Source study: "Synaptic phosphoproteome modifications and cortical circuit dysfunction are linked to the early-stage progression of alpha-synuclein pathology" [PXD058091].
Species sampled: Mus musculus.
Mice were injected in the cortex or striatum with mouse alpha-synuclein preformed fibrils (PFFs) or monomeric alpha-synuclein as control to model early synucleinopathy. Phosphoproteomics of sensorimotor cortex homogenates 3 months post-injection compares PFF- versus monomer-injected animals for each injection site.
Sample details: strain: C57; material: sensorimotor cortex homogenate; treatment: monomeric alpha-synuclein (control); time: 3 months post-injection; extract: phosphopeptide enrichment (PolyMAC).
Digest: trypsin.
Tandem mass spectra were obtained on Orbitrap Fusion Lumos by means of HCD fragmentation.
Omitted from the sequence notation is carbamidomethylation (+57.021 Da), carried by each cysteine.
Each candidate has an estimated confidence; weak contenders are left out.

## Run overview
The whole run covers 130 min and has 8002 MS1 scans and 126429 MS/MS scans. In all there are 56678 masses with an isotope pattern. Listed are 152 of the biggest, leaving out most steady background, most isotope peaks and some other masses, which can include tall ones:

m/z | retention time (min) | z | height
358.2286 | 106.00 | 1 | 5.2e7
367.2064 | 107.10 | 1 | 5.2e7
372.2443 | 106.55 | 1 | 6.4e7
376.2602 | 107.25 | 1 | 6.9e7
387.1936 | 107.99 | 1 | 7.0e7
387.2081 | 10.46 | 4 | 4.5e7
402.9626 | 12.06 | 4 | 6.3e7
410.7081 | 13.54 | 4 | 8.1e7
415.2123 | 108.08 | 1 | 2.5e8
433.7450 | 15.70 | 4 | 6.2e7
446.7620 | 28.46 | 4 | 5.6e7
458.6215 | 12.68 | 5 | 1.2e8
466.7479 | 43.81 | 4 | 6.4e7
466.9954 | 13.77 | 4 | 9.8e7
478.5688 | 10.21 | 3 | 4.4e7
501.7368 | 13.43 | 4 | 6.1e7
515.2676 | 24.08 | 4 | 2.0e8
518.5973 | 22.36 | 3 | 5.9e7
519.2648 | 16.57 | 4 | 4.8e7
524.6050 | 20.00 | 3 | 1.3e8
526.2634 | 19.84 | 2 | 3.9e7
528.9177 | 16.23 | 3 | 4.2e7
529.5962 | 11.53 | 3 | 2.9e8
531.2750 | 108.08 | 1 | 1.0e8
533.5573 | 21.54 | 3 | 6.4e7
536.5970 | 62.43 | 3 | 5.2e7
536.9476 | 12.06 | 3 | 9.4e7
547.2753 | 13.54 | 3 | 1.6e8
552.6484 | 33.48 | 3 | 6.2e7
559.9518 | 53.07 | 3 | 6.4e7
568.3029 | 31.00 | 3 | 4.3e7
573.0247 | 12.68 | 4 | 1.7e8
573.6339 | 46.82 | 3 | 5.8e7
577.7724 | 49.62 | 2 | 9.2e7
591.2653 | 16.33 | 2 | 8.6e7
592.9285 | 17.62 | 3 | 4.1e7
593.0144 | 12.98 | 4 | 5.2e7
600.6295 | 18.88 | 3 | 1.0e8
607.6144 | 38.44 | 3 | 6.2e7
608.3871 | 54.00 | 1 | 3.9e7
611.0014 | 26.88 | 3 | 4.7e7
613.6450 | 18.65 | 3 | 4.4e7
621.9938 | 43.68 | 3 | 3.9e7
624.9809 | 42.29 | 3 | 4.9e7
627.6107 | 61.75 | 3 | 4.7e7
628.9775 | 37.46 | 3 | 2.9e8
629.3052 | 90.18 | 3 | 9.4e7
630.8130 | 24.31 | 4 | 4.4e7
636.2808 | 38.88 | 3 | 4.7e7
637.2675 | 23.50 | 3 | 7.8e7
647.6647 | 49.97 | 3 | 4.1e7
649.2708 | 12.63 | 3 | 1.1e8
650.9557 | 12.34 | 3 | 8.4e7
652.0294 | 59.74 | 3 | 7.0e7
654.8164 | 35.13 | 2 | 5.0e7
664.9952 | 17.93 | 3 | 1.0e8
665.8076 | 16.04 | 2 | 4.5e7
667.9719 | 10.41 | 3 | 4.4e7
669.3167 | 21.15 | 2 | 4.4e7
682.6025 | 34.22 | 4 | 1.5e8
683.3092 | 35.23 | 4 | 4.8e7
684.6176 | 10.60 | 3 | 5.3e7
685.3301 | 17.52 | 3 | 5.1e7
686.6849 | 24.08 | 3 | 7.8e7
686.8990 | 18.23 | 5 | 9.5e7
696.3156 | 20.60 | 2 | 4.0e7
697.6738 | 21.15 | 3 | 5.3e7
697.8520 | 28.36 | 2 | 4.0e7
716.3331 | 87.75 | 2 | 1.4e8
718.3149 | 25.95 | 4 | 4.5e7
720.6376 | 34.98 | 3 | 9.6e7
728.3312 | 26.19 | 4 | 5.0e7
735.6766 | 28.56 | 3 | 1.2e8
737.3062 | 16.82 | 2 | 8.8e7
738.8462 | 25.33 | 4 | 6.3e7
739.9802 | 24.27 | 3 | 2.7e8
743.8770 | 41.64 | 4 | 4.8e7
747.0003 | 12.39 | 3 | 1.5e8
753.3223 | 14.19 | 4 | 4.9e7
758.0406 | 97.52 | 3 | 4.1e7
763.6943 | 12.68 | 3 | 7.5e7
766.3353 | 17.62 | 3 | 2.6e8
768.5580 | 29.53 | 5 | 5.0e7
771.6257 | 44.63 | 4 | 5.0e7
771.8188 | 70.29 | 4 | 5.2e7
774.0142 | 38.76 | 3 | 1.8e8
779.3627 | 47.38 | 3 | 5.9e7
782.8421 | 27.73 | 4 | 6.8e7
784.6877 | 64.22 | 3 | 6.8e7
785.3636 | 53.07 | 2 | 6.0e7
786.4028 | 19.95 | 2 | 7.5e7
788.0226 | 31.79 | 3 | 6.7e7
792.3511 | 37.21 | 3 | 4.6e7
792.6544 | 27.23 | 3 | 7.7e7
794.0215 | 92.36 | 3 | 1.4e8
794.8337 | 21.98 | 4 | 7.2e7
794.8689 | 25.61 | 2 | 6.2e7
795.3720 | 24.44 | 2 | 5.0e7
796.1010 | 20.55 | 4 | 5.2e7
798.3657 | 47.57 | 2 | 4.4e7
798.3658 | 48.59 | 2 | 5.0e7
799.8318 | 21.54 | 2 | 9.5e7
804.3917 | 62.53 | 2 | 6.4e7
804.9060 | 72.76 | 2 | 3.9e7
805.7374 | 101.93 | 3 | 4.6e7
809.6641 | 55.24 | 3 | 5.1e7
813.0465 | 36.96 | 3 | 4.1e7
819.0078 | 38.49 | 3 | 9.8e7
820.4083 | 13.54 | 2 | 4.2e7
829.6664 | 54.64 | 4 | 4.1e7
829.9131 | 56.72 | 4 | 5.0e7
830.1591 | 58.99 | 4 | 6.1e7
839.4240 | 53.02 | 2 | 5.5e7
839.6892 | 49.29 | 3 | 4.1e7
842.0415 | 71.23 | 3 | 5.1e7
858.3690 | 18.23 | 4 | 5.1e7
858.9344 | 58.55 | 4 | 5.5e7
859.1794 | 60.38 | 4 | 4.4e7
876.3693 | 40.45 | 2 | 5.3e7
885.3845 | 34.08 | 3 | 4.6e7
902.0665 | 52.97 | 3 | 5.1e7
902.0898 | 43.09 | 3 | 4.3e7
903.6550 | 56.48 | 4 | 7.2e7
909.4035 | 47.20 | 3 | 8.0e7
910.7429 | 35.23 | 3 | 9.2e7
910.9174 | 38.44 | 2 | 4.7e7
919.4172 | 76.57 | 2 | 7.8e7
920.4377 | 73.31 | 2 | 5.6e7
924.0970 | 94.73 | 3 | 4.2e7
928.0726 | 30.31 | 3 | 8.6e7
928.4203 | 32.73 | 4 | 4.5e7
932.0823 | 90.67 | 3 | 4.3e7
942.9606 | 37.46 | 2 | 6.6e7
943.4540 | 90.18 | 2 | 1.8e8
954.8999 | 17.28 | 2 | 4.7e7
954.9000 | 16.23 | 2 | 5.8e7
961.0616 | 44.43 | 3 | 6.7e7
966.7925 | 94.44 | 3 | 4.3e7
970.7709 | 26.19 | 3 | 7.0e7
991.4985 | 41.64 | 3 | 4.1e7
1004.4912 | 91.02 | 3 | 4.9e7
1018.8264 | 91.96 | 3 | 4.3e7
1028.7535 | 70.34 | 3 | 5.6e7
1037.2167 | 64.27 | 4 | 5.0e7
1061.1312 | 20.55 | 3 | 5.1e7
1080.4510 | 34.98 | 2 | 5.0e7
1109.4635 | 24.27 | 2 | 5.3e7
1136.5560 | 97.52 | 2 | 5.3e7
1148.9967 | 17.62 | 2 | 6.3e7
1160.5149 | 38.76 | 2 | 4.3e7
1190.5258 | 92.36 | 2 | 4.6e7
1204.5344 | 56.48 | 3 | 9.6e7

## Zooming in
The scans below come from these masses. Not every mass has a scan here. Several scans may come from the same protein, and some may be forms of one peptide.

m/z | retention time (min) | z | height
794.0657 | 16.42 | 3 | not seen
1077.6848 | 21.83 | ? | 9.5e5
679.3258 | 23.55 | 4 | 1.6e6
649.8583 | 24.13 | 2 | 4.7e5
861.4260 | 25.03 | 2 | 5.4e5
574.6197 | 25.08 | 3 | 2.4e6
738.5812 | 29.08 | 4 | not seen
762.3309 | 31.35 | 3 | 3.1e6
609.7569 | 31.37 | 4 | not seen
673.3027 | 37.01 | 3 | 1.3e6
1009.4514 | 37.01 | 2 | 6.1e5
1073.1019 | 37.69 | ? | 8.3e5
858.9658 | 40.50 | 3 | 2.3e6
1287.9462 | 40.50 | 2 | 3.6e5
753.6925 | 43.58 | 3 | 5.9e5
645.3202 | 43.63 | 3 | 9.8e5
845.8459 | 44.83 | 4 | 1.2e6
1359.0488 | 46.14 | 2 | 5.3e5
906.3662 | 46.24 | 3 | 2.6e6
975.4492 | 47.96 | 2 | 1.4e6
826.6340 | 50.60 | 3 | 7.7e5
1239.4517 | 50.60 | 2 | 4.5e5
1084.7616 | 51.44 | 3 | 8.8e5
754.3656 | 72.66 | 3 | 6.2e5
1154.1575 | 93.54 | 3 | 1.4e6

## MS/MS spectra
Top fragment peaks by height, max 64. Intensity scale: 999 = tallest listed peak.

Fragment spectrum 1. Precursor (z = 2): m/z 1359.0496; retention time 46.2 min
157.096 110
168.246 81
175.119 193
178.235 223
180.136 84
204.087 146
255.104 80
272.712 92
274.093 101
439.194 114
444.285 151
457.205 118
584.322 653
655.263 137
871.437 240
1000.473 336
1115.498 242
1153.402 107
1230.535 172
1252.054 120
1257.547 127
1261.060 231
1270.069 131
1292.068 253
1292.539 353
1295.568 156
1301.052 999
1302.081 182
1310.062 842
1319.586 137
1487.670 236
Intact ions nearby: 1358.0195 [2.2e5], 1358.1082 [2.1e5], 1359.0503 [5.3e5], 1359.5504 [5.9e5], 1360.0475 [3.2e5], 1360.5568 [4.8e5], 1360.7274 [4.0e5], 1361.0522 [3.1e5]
Assigned peaks:
mz,ion
175.119,y1
584.322,y4
871.437,y7
1000.473,y8
1115.498,y9
1230.535,y10
1487.670,y12
457.205,b5
439.194,b5-H2O
655.263,b7-H3PO4
157.096,a2
1310.062,p-H3PO4++
Proposed peptide: SPQGSS[Phospho]ESTSSDKEDDEATDYVFR, less likely, 20% / SPQGSSESTS[Phospho]SDKEDDEATDYVFR, less likely, 20% / SPQGSSES[Phospho]TSSDKEDDEATDYVFR, less likely, 15% / SPQGSSESTSS[Phospho]DKEDDEATDYVFR, less likely, 15%
The doubt is over which residue is modified.

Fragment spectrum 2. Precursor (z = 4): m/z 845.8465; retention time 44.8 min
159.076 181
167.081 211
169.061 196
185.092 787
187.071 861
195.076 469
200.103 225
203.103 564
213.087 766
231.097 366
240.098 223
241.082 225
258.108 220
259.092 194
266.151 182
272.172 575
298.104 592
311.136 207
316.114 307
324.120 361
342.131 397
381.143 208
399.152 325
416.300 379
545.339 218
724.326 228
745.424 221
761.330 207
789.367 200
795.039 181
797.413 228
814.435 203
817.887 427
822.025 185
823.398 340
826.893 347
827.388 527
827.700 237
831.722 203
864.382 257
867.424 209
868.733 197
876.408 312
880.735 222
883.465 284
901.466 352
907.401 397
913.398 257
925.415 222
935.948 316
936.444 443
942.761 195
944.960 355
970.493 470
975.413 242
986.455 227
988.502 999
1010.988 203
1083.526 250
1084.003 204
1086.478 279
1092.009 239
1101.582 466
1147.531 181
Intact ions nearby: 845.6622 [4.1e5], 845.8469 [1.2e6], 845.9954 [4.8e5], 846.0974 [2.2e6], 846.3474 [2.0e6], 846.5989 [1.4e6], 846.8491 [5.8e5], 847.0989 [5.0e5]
Assigned peaks:
mz,ion
416.300,y3
545.339,y4
745.424,y6
1086.478,y9
231.097,b2
814.435,y7-H3PO4
901.466,y8-H3PO4
988.502,y9-H3PO4
1101.582,y10-H3PO4
724.326,y12-NH3++
925.415,y16-H3PO4++
213.087,b2-H2O
342.131,b3-H2O
399.152,b4-H2O
203.103,a2
298.104,int(EGE-H2O)
316.114,int(EGE)
Proposed peptide: ETEGEEQAQYMHVGS[Phospho]CQHLSSS[Phospho]AEELRK, more likely than not, 75% / ETEGEEQAQYMHVGS[Phospho]CQHLSS[Phospho]SAEELRK, less likely, 10%
The doubt is over which residue is modified.

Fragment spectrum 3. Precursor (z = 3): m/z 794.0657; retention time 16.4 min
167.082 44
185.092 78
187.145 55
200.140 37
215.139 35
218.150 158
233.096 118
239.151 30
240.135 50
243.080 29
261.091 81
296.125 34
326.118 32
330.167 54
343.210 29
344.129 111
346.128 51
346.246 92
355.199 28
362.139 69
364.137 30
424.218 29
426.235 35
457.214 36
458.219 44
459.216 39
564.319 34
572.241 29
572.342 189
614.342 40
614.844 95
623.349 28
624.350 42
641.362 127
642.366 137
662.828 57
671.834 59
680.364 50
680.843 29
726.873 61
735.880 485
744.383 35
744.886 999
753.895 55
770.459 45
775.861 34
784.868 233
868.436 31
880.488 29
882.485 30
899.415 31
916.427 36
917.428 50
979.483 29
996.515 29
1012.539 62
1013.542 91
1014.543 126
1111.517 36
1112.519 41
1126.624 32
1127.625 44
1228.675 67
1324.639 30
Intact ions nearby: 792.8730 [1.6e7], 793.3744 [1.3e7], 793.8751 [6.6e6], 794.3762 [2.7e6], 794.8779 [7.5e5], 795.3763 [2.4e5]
Assigned peaks:
mz,ion
1324.639,y12
662.828,y12++
1112.519,b11
Proposed peptide: RLLDGEAQGDGLEESLFVTDSK picked at isotope +1, less likely, 20% / GYSVDVDTEGRVIQRAASYHR picked at isotope +1, less likely, 5%
More than one sequence is compatible with the scan.

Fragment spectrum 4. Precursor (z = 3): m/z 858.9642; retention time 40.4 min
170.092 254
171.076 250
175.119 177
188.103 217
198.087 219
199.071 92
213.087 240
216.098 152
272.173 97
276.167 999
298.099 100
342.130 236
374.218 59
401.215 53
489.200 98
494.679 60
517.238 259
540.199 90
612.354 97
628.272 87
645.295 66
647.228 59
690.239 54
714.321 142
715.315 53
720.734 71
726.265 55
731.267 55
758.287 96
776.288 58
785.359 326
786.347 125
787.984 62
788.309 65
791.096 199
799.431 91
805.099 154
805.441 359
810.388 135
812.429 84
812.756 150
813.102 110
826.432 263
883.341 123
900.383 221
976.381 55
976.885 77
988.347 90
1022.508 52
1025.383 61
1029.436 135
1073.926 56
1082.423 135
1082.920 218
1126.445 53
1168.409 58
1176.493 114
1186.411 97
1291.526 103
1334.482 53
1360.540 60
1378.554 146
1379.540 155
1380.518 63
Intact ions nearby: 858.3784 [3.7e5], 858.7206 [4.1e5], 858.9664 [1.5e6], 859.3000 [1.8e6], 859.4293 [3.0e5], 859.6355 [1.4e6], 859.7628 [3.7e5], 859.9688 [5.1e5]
Assigned peaks:
mz,ion
175.119,y1
276.167,y2
216.098,b2
517.238,y5-H3PO4
645.295,y6-H3PO4
883.341,y8-H3PO4
1025.383,y17-H3PO4++
198.087,b2-H2O
199.071,b2-NH3
540.199,b5-NH3
1186.411,b10-NH3
731.267,b12-H2O++
188.103,a2
342.130,int(PDE)
489.200,int(PDEF)
Proposed peptide: QSPDEFCHSDFEDAS[Phospho]QGS[Phospho]DTR, highly likely, 90%

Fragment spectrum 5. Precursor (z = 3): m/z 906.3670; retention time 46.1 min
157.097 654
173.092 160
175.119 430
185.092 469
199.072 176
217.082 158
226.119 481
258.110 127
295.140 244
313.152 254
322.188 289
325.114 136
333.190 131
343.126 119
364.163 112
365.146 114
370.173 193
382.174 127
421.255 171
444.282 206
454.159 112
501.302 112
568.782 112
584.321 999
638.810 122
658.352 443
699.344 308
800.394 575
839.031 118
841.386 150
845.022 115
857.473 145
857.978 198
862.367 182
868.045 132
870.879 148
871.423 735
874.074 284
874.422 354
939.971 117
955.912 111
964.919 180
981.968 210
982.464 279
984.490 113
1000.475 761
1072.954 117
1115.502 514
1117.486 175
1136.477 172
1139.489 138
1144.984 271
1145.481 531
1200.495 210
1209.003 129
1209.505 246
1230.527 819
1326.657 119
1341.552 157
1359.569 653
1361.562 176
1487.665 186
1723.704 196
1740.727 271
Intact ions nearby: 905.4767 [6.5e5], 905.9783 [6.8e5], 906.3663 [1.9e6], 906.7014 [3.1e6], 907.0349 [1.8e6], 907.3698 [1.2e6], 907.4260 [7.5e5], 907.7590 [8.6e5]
Assigned peaks:
mz,ion
175.119,y1
322.188,y2
421.255,y3
584.321,y4
699.344,y5
800.394,y6
871.423,y7
1000.475,y8
1115.502,y9
1230.527,y10
1359.569,y11
1487.665,y12
185.092,b2
313.152,b3
370.173,b4
982.464,y8-H2O
1341.552,y11-H2O
295.140,b3-H2O
157.097,a2
173.092,int(AT)
199.072,int(SE-H2O)
217.082,int(SE)
226.119,int(PQ)
Proposed peptide: SPQGSSES[Phospho]TSSDKEDDEATDYVFR, less likely, 25% / SPQGSS[Phospho]ESTSSDKEDDEATDYVFR, less likely, 20% / SPQGSSESTS[Phospho]SDKEDDEATDYVFR, less likely, 15% / SPQGSSESTSS[Phospho]DKEDDEATDYVFR, less likely, 10%
The doubt is over which residue is modified.

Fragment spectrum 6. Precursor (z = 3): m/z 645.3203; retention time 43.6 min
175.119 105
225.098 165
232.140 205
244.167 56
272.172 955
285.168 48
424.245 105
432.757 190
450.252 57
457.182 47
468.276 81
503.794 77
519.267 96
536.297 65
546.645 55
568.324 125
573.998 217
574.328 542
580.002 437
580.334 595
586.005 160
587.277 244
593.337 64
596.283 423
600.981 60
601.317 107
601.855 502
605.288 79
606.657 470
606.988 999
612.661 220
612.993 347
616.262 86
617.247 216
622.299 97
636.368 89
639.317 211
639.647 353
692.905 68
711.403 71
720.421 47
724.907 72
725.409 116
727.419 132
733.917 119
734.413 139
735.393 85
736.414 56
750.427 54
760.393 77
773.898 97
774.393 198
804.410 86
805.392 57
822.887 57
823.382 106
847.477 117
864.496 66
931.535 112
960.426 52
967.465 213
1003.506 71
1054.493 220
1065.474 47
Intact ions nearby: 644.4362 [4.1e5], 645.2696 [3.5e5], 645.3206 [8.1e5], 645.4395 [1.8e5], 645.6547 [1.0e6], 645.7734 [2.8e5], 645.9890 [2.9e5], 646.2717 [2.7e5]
Assigned peaks:
mz,ion
175.119,y1
272.172,y2
432.757,y7++
468.276,y8++
503.794,y9++
601.855,y11++
285.168,b2
750.427,y6-NH3
847.477,y7-NH3
424.245,y7-NH3++
593.337,y11-NH3++
636.368,y12-H3PO4++
692.905,y13-H3PO4++
822.887,b14-H2O++
823.382,b14-NH3++
612.661,p-H3PO4+++
639.317,p-H2O+++
639.647,p-NH3+++
612.993,p-H3PO4+++ M+1
Proposed peptide: QRS[Phospho]LS[Phospho]PVAAPPLREPR, almost certain, 99%

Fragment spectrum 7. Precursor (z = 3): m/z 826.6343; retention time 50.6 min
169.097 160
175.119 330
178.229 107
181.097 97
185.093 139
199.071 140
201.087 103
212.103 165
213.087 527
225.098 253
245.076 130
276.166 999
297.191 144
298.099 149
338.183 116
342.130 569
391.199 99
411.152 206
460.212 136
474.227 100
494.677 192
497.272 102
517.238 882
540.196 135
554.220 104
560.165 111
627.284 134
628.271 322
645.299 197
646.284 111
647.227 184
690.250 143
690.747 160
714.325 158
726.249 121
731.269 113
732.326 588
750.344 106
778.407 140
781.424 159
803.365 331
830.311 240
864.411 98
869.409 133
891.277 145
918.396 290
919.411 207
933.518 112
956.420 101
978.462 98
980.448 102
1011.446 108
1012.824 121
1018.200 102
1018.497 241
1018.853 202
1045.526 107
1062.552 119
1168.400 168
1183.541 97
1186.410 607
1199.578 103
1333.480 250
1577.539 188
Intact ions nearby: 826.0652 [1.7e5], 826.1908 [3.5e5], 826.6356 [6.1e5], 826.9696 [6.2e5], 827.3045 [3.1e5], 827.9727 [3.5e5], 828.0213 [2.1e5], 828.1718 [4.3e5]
Assigned peaks:
mz,ion
175.119,y1
276.166,y2
830.311,y7
199.071,b2
411.152,b4
540.196,b5
1186.410,b10
1333.480,b11
1577.539,b13
460.212,y4-H3PO4
517.238,y5-H3PO4
645.299,y6-H3PO4
726.249,y6-NH3
732.326,y7-H3PO4
803.365,y8-H3PO4
918.396,y9-H3PO4
1168.400,b10-H2O
185.093,int(SP)
213.087,int(PD)
225.098,int(HS)
245.076,int(DE)
298.099,int(CH)
342.130,int(PDE)
Proposed peptide: [Gln->pyro-Glu]-QSPDEFCHSDFEDASQGS[Phospho]DTR, almost certain, 99%

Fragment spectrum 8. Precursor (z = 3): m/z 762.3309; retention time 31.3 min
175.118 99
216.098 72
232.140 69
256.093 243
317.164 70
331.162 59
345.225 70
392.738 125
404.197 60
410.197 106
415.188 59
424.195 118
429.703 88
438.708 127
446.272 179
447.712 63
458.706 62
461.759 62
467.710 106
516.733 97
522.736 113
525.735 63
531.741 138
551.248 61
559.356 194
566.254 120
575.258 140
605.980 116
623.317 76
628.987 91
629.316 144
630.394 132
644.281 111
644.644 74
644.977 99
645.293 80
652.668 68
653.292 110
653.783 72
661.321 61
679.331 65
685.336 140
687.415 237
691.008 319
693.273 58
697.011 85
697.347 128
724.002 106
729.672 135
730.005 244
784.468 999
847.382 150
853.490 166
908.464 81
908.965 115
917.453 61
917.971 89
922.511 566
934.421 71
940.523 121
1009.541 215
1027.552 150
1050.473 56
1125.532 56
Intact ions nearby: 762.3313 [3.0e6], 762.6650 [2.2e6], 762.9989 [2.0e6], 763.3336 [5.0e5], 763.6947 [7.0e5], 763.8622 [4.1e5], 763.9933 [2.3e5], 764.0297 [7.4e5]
Assigned peaks:
mz,ion
175.118,y1
232.140,y2
345.225,y3
446.272,y4
559.356,y5
630.394,y6
687.415,y7
784.468,y8
392.738,y8++
1125.532,y11
644.644,y19+++
853.490,y9-H3PO4
940.523,y10-H3PO4
1027.552,y11-H3PO4
256.093,b3-H3PO4
847.382,b9-H3PO4
424.195,b9-H3PO4++
934.421,b10-H3PO4
467.710,b10-H3PO4++
531.741,b11-H3PO4++
575.258,b12-H3PO4++
729.672,p-H3PO4+++
216.098,int(SQ)
644.977,y19+++ M+1
730.005,p-H3PO4+++ M+1
Proposed peptide: DAS[Phospho]PGRGSHSQSSS[Phospho]PGALTLGR, more likely than not, 80% / DASPGRGS[Phospho]HSQSSS[Phospho]PGALTLGR, less likely, 15%
The doubt is over which residue is modified.

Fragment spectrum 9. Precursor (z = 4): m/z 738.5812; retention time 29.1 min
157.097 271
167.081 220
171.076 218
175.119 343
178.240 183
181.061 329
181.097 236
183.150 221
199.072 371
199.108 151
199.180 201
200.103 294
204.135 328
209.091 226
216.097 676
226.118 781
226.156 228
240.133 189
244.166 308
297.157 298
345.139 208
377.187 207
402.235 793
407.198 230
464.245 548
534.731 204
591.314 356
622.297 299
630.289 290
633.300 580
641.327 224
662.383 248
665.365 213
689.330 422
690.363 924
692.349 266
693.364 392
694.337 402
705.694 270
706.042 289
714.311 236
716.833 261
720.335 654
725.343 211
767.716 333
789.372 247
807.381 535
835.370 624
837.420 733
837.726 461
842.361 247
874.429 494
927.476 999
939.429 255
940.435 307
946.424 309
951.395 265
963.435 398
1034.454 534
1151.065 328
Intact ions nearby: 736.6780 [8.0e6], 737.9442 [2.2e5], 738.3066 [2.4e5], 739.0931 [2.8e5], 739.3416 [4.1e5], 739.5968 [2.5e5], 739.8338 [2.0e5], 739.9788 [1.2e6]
Assigned peaks:
mz,ion
204.135,y2
633.300,y6
720.335,y7
835.370,y8
963.435,y9
1034.454,y10
630.289,y12++
690.363,b6
407.198,b11+++
927.476,b9-H3PO4
464.245,b9-H3PO4++
297.157,int(PQA)
Proposed peptide: HERPAVPGT[Phospho]PPPDCTPQAQDSPATCGK, highly likely, 90%

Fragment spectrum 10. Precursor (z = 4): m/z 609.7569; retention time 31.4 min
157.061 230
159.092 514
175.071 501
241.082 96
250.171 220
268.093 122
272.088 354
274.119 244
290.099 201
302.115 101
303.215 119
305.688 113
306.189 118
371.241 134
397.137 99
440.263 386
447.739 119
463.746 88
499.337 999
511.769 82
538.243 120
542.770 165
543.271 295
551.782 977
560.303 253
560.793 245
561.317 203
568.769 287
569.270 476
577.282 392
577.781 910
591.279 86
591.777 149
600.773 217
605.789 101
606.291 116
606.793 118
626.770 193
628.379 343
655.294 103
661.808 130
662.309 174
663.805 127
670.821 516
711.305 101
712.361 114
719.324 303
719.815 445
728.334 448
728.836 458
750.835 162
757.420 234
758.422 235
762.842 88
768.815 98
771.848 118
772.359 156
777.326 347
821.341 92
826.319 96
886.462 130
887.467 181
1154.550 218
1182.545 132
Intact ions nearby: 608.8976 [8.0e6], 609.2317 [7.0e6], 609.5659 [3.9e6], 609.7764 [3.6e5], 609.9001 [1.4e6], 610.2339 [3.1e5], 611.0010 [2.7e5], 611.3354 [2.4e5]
Assigned peaks:
mz,ion
440.263,y4
463.746,y9++
1154.550,y13
577.781,y13++
606.291,y14++
569.270,y13-NH3++
268.093,b3-H2O
606.793,y14++ M+1
Proposed peptide: [Acetyl]-ADGDS[Phospho]GSERGGGGGGGGGPGGFQPAPR, about even, 40% / [Acetyl]-ADGDSGS[Phospho]ERGGGGGGGGGPGGFQPAPR, less likely, 20%
The doubt is over which residue is modified.

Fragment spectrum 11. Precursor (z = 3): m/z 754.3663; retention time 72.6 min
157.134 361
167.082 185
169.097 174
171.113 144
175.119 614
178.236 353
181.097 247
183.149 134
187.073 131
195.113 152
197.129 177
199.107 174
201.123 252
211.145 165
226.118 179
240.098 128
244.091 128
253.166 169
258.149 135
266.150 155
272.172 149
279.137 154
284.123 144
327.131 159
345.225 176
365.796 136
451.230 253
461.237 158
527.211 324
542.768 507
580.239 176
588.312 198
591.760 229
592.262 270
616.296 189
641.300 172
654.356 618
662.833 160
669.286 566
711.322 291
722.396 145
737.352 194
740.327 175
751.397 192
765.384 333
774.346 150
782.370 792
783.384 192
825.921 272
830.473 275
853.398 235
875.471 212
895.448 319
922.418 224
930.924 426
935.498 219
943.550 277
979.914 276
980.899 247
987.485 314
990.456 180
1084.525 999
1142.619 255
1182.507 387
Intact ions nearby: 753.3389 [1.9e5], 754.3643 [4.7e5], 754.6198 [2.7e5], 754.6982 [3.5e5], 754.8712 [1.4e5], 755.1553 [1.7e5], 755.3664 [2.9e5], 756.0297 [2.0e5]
Assigned peaks:
mz,ion
461.237,y4
1182.507,y10
591.760,y10++
990.456,y19++
782.370,b9
258.149,y2-H2O
987.485,y9-H3PO4
1084.525,y10-H3PO4
542.768,y10-H3PO4++
157.134,a2
284.123,int(PGE)
527.211,int(PGEAGD)
592.262,y10++ M+1
Proposed peptide: AIPGEAGDAAILPSLS[Phospho]QEGQEK, more likely than not, 80% / AIPGEAGDAAILPS[Phospho]LSQEGQEK, less likely, 10%
The doubt is over which residue is modified.

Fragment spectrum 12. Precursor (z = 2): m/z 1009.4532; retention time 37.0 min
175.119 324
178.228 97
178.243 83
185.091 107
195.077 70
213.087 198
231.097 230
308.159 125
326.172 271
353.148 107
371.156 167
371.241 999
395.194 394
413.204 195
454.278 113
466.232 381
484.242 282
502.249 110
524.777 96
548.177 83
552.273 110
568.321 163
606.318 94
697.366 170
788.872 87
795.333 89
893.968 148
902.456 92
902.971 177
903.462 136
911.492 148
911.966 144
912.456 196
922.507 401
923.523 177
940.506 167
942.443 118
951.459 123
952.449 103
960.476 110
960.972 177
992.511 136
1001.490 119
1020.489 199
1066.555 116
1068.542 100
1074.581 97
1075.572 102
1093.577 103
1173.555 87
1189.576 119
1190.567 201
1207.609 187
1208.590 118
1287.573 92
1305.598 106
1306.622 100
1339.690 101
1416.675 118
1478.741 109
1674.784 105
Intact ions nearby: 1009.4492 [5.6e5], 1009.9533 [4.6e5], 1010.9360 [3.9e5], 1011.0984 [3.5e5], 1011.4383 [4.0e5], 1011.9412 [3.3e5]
Assigned peaks:
mz,ion
175.119,y1
371.241,y3
795.333,y6
1020.489,y8
231.097,b2
502.249,b5
454.278,y4-H3PO4
568.321,y5-H3PO4
697.366,y6-H3PO4
922.507,y8-H3PO4
1190.567,y10-H3PO4
1305.598,y11-H3PO4
788.872,y14-H3PO4++
213.087,b2-H2O
326.172,b3-H2O
413.204,b4-H2O
484.242,b5-H2O
Proposed peptide: ETISAIDTS[Phospho]PKENT[Phospho]PVR, highly likely, 95%

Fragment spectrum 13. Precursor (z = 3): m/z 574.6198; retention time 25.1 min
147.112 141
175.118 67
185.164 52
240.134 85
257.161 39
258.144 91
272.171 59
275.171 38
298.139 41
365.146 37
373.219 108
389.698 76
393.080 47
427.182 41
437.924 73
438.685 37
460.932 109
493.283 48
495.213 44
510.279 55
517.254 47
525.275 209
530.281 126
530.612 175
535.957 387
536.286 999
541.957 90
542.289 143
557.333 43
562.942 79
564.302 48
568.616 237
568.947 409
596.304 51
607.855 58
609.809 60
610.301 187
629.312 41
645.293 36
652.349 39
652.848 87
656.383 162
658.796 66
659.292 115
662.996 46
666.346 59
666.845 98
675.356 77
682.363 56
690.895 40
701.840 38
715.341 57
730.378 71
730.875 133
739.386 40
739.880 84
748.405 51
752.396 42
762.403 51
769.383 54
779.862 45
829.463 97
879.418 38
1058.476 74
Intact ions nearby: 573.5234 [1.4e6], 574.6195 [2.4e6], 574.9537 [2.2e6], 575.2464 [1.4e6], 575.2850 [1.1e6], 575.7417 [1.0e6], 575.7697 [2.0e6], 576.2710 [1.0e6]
Assigned peaks:
mz,ion
147.112,y1
275.171,y2
829.463,y7
493.283,y8++
557.333,y9++
607.855,y10++
656.383,y11++
437.924,y11+++
739.880,y12++
257.161,y2-H2O
258.144,y2-NH3
690.895,y12-H3PO4++
730.875,y12-H2O++
748.405,y13-H3PO4++
393.080,b3-H2O
438.685,b7-NH3++
658.796,b11-H2O++
659.292,b11-NH3++
675.356,b12-H3PO4++
715.341,b12-H2O++
739.386,b13-H3PO4++
779.862,b13-NH3++
541.957,p-H3PO4+++
568.616,p-H2O+++
568.947,p-NH3+++
542.289,p-H3PO4+++ M+1
Proposed peptide: QDS[Phospho]PTKRPALCIQK, almost certain, 99%

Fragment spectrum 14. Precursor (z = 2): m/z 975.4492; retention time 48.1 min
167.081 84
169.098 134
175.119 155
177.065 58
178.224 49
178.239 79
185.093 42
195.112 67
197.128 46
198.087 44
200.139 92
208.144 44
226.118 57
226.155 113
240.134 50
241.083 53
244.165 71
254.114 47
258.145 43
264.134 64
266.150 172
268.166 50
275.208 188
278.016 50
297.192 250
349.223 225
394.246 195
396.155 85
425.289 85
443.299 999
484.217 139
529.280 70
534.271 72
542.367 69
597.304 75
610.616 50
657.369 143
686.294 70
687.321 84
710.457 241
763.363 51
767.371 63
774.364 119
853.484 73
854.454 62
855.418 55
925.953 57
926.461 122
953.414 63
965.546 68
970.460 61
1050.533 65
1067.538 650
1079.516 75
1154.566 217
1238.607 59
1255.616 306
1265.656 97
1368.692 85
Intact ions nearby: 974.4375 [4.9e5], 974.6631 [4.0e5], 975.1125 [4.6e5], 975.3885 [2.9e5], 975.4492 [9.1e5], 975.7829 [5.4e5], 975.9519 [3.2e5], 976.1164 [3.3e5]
Assigned peaks:
mz,ion
175.119,y1
687.321,y5
774.364,y6
1067.538,y9
534.271,y9++
1154.566,y10
1255.616,y11
1368.692,y12
855.418,y7-H2O
484.217,b6-H3PO4
597.304,b7-H3PO4
926.461,p-H3PO4++
Proposed peptide: S[Phospho]ASQGALTSPPVSFNNHR, more likely than not, 70% / SAS[Phospho]QGALTSPPVSFNNHR, less likely, 20%
The doubt is over which residue is modified.

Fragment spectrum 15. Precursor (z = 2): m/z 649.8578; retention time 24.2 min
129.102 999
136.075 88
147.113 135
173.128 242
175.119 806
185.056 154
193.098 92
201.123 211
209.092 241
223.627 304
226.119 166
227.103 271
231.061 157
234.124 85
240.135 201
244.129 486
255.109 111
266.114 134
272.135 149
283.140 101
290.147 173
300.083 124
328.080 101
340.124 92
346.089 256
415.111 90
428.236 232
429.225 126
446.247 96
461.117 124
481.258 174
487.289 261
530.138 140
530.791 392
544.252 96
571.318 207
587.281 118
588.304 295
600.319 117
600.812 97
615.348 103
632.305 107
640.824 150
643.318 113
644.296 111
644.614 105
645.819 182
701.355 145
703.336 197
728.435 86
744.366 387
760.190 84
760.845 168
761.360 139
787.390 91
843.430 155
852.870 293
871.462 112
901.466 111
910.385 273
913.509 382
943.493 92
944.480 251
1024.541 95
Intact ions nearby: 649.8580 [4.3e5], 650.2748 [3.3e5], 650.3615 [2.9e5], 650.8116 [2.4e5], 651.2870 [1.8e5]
Assigned peaks:
mz,ion
147.113,y1
487.289,y5
615.348,y6
728.435,y7
913.509,y9
129.102,y1-H2O
1024.541,y10-NH3
240.135,b3-H2O
Proposed peptide: GTVQGQLQGPVSK, highly likely, 90%

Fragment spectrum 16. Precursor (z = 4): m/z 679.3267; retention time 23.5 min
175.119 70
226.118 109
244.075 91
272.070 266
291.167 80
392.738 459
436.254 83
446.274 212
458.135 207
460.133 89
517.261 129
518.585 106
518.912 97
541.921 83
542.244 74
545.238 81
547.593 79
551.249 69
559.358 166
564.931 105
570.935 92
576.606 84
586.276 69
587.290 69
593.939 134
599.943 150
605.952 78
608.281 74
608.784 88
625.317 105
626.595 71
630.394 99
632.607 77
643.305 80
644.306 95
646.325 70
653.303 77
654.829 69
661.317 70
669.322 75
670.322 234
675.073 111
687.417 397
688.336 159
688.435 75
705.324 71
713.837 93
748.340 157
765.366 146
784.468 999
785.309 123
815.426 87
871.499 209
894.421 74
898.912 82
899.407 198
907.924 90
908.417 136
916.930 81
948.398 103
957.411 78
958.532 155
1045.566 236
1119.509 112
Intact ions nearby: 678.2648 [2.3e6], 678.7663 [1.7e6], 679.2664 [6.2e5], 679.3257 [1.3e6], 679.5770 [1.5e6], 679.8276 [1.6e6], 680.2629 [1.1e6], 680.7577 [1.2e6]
Assigned peaks:
mz,ion
175.119,y1
446.274,y4
559.358,y5
630.394,y6
687.417,y7
784.468,y8
392.738,y8++
871.499,y9
436.254,y9++
958.532,y10
1045.566,y11
226.118,b2
608.281,b5-NH3
765.366,b7-H3PO4
916.930,b18-H3PO4++
654.829,p-H3PO4++++
675.073,p-NH3++++
Proposed peptide: QPQRDAS[Phospho]PGRGSHSQSSSPGALTLGR, more likely than not, 65% / QPQRDASPGRGSHS[Phospho]QSSSPGALTLGR, less likely, 15% / QPQRDASPGRGS[Phospho]HSQSSSPGALTLGR, less likely, 10%
The doubt is over which residue is modified.

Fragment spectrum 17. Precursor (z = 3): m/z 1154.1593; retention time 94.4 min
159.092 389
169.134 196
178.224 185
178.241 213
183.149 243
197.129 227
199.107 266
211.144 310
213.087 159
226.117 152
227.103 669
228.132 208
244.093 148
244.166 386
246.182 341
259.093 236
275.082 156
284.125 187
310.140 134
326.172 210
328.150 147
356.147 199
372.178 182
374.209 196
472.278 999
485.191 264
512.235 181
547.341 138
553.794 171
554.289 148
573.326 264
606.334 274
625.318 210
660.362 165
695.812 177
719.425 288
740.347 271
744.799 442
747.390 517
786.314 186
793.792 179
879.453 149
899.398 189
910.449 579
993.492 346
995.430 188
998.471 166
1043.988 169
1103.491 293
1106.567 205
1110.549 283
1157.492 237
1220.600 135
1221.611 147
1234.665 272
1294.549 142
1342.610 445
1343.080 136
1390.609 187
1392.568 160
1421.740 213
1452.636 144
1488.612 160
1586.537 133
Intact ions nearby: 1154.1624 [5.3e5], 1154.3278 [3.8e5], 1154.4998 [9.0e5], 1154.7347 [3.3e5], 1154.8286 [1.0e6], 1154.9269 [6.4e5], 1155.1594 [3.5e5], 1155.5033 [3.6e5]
Assigned peaks:
mz,ion
246.182,y2
472.278,y4
573.326,y5
660.362,y6
747.390,y7
910.449,y8
1103.491,b10
228.132,y4-NH3++
310.140,int(PET-H2O)
326.172,int(PEV)
328.150,int(PET)
372.178,int(EEL)
Proposed peptide: IGFPETAEEELEEIASENS[Phospho]DS[Phospho]IYSSTPEVK, about even, 55% / IGFPETAEEELEEIAS[Phospho]ENS[Phospho]DSIYSSTPEVK, less likely, 15% / IGFPETAEEELEEIAS[Phospho]ENSDS[Phospho]IYSSTPEVK, less likely, 15%
The doubt is over which residue is modified.

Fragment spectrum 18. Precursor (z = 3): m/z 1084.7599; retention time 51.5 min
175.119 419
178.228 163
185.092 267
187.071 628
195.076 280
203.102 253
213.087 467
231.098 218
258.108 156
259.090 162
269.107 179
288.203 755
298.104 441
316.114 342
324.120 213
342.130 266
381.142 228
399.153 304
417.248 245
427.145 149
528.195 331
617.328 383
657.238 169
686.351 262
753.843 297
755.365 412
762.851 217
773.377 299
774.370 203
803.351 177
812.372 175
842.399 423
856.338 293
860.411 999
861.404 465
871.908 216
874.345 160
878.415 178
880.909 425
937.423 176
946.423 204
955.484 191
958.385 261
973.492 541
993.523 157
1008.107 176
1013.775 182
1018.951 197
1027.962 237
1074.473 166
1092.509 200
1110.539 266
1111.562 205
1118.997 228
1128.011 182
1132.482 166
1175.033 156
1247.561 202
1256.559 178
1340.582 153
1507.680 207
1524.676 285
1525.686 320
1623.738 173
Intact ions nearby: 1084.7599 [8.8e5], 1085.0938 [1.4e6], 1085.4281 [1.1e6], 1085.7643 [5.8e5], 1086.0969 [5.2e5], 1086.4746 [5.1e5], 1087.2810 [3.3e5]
Assigned peaks:
mz,ion
175.119,y1
288.203,y2
417.248,y3
617.328,y5
958.385,y8
231.098,b2
874.345,b8
686.351,y6-H3PO4
773.377,y7-H3PO4
860.411,y8-H3PO4
973.492,y9-H3PO4
213.087,b2-H2O
342.130,b3-H2O
399.153,b4-H2O
528.195,b5-H2O
657.238,b6-H2O
856.338,b8-H2O
203.102,a2
298.104,int(EGE-H2O)
316.114,int(EGE)
Proposed peptide: ETEGEEQAQY[Phospho]MHVGSCQHLSSS[Phospho]AEELR, about even, 45% / ETEGEEQAQYMHVGS[Phospho]CQHLSSS[Phospho]AEELR, less likely, 35%
The doubt is over which residue is modified.

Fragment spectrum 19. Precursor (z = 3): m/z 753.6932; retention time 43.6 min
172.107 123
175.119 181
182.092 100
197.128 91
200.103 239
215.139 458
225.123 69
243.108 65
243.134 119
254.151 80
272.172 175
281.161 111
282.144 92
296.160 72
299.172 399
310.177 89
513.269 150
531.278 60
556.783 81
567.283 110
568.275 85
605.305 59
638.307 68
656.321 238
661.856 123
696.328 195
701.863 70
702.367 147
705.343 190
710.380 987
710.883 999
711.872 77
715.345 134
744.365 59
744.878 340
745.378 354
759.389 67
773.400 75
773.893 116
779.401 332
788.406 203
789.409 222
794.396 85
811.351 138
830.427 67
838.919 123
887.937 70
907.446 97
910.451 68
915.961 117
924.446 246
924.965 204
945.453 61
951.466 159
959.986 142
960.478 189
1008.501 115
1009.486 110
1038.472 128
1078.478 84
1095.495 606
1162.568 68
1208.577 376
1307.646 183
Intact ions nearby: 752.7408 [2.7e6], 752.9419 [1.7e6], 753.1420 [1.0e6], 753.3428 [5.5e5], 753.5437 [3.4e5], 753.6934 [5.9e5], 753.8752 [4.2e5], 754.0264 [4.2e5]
Assigned peaks:
mz,ion
175.119,y1
531.278,y4
715.345,y6
513.269,y9++
556.783,y10++
661.856,y12++
710.380,y13++
243.134,b2
1008.501,y9-NH3
701.863,y13-NH3++
788.406,y15-H3PO4++
838.919,y16-H3PO4++
959.986,y19-H3PO4++
225.123,b2-H2O
296.160,b3-H2O
568.275,b6-H2O
215.139,a2
243.108,int(AGN)
282.144,int(PSP)
710.883,y13++ M+1
Proposed peptide: ELAGNTSS[Phospho]PPLSPGRPSPMQR, highly likely, 90% / ELAGNTS[Phospho]SPPLSPGRPSPMQR, less likely, 5%
The doubt is over which residue is modified.

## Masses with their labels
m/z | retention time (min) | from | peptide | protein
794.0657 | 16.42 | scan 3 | RLLDGEAQGDGLEESLFVTDSK picked at isotope +1 (only a guess) | -
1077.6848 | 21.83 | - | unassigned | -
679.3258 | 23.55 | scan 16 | QPQRDAS[Phospho]PGRGSHSQSSSPGALTLGR (site uncertain) | Syn1
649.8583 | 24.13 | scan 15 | GTVQGQLQGPVSK | Acyp1
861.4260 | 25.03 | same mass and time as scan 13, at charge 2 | QDS[Phospho]PTKRPALCIQK | Sgsm1
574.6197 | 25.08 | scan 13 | QDS[Phospho]PTKRPALCIQK | Sgsm1
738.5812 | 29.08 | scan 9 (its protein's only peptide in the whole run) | HERPAVPGT[Phospho]PPPDCTPQAQDSPATCGK | Eif2ak4 (rests on one peptide)
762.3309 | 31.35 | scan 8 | DAS[Phospho]PGRGSHSQSSS[Phospho]PGALTLGR (site uncertain) | Syn1
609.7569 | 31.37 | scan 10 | [Acetyl]-ADGDS[Phospho]GSERGGGGGGGGGPGGFQPAPR (only a guess) | Purb, if the peptide is right
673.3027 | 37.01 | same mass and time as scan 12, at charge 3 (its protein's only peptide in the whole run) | ETISAIDTS[Phospho]PKENT[Phospho]PVR | Shisa6 (rests on one peptide)
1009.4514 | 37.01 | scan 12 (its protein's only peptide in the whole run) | ETISAIDTS[Phospho]PKENT[Phospho]PVR | Shisa6 (rests on one peptide)
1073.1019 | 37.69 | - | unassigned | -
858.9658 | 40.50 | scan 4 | QSPDEFCHSDFEDAS[Phospho]QGS[Phospho]DTR | Kctd16
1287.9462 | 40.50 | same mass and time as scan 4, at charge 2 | QSPDEFCHSDFEDAS[Phospho]QGS[Phospho]DTR | Kctd16
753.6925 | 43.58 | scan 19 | ELAGNTSS[Phospho]PPLSPGRPSPMQR (site uncertain) | Bcl11a
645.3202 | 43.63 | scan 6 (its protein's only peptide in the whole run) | QRS[Phospho]LS[Phospho]PVAAPPLREPR | Rbm15b (rests on one peptide)
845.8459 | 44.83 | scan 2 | ETEGEEQAQYMHVGS[Phospho]CQHLSSS[Phospho]AEELRK (site uncertain) | Kcna3
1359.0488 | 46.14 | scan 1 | SPQGSS[Phospho]ESTSSDKEDDEATDYVFR (only a guess) | Sgsm1, if the peptide is right
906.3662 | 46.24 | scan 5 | SPQGSSES[Phospho]TSSDKEDDEATDYVFR (only a guess) | Sgsm1, if the peptide is right
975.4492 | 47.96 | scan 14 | S[Phospho]ASQGALTSPPVSFNNHR (site uncertain) | Arhgap21
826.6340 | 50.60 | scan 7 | [Gln->pyro-Glu]-QSPDEFCHSDFEDASQGS[Phospho]DTR | Kctd16
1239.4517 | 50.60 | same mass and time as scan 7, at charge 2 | [Gln->pyro-Glu]-QSPDEFCHSDFEDASQGS[Phospho]DTR | Kctd16
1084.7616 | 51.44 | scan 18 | ETEGEEQAQY[Phospho]MHVGSCQHLSSS[Phospho]AEELR (only a guess) | Kcna3, if the peptide is right
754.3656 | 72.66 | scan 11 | AIPGEAGDAAILPSLS[Phospho]QEGQEK (site uncertain) | Rmdn3
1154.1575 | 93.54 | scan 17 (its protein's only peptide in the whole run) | IGFPETAEEELEEIASENS[Phospho]DS[Phospho]IYSSTPEVK (site uncertain) | Strap (rests on one peptide)

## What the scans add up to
- Scans 8 and 16: 2 peptides of Synapsin-1 (Syn1, O88935). These scans cover residues 421-446 of its 706 residues.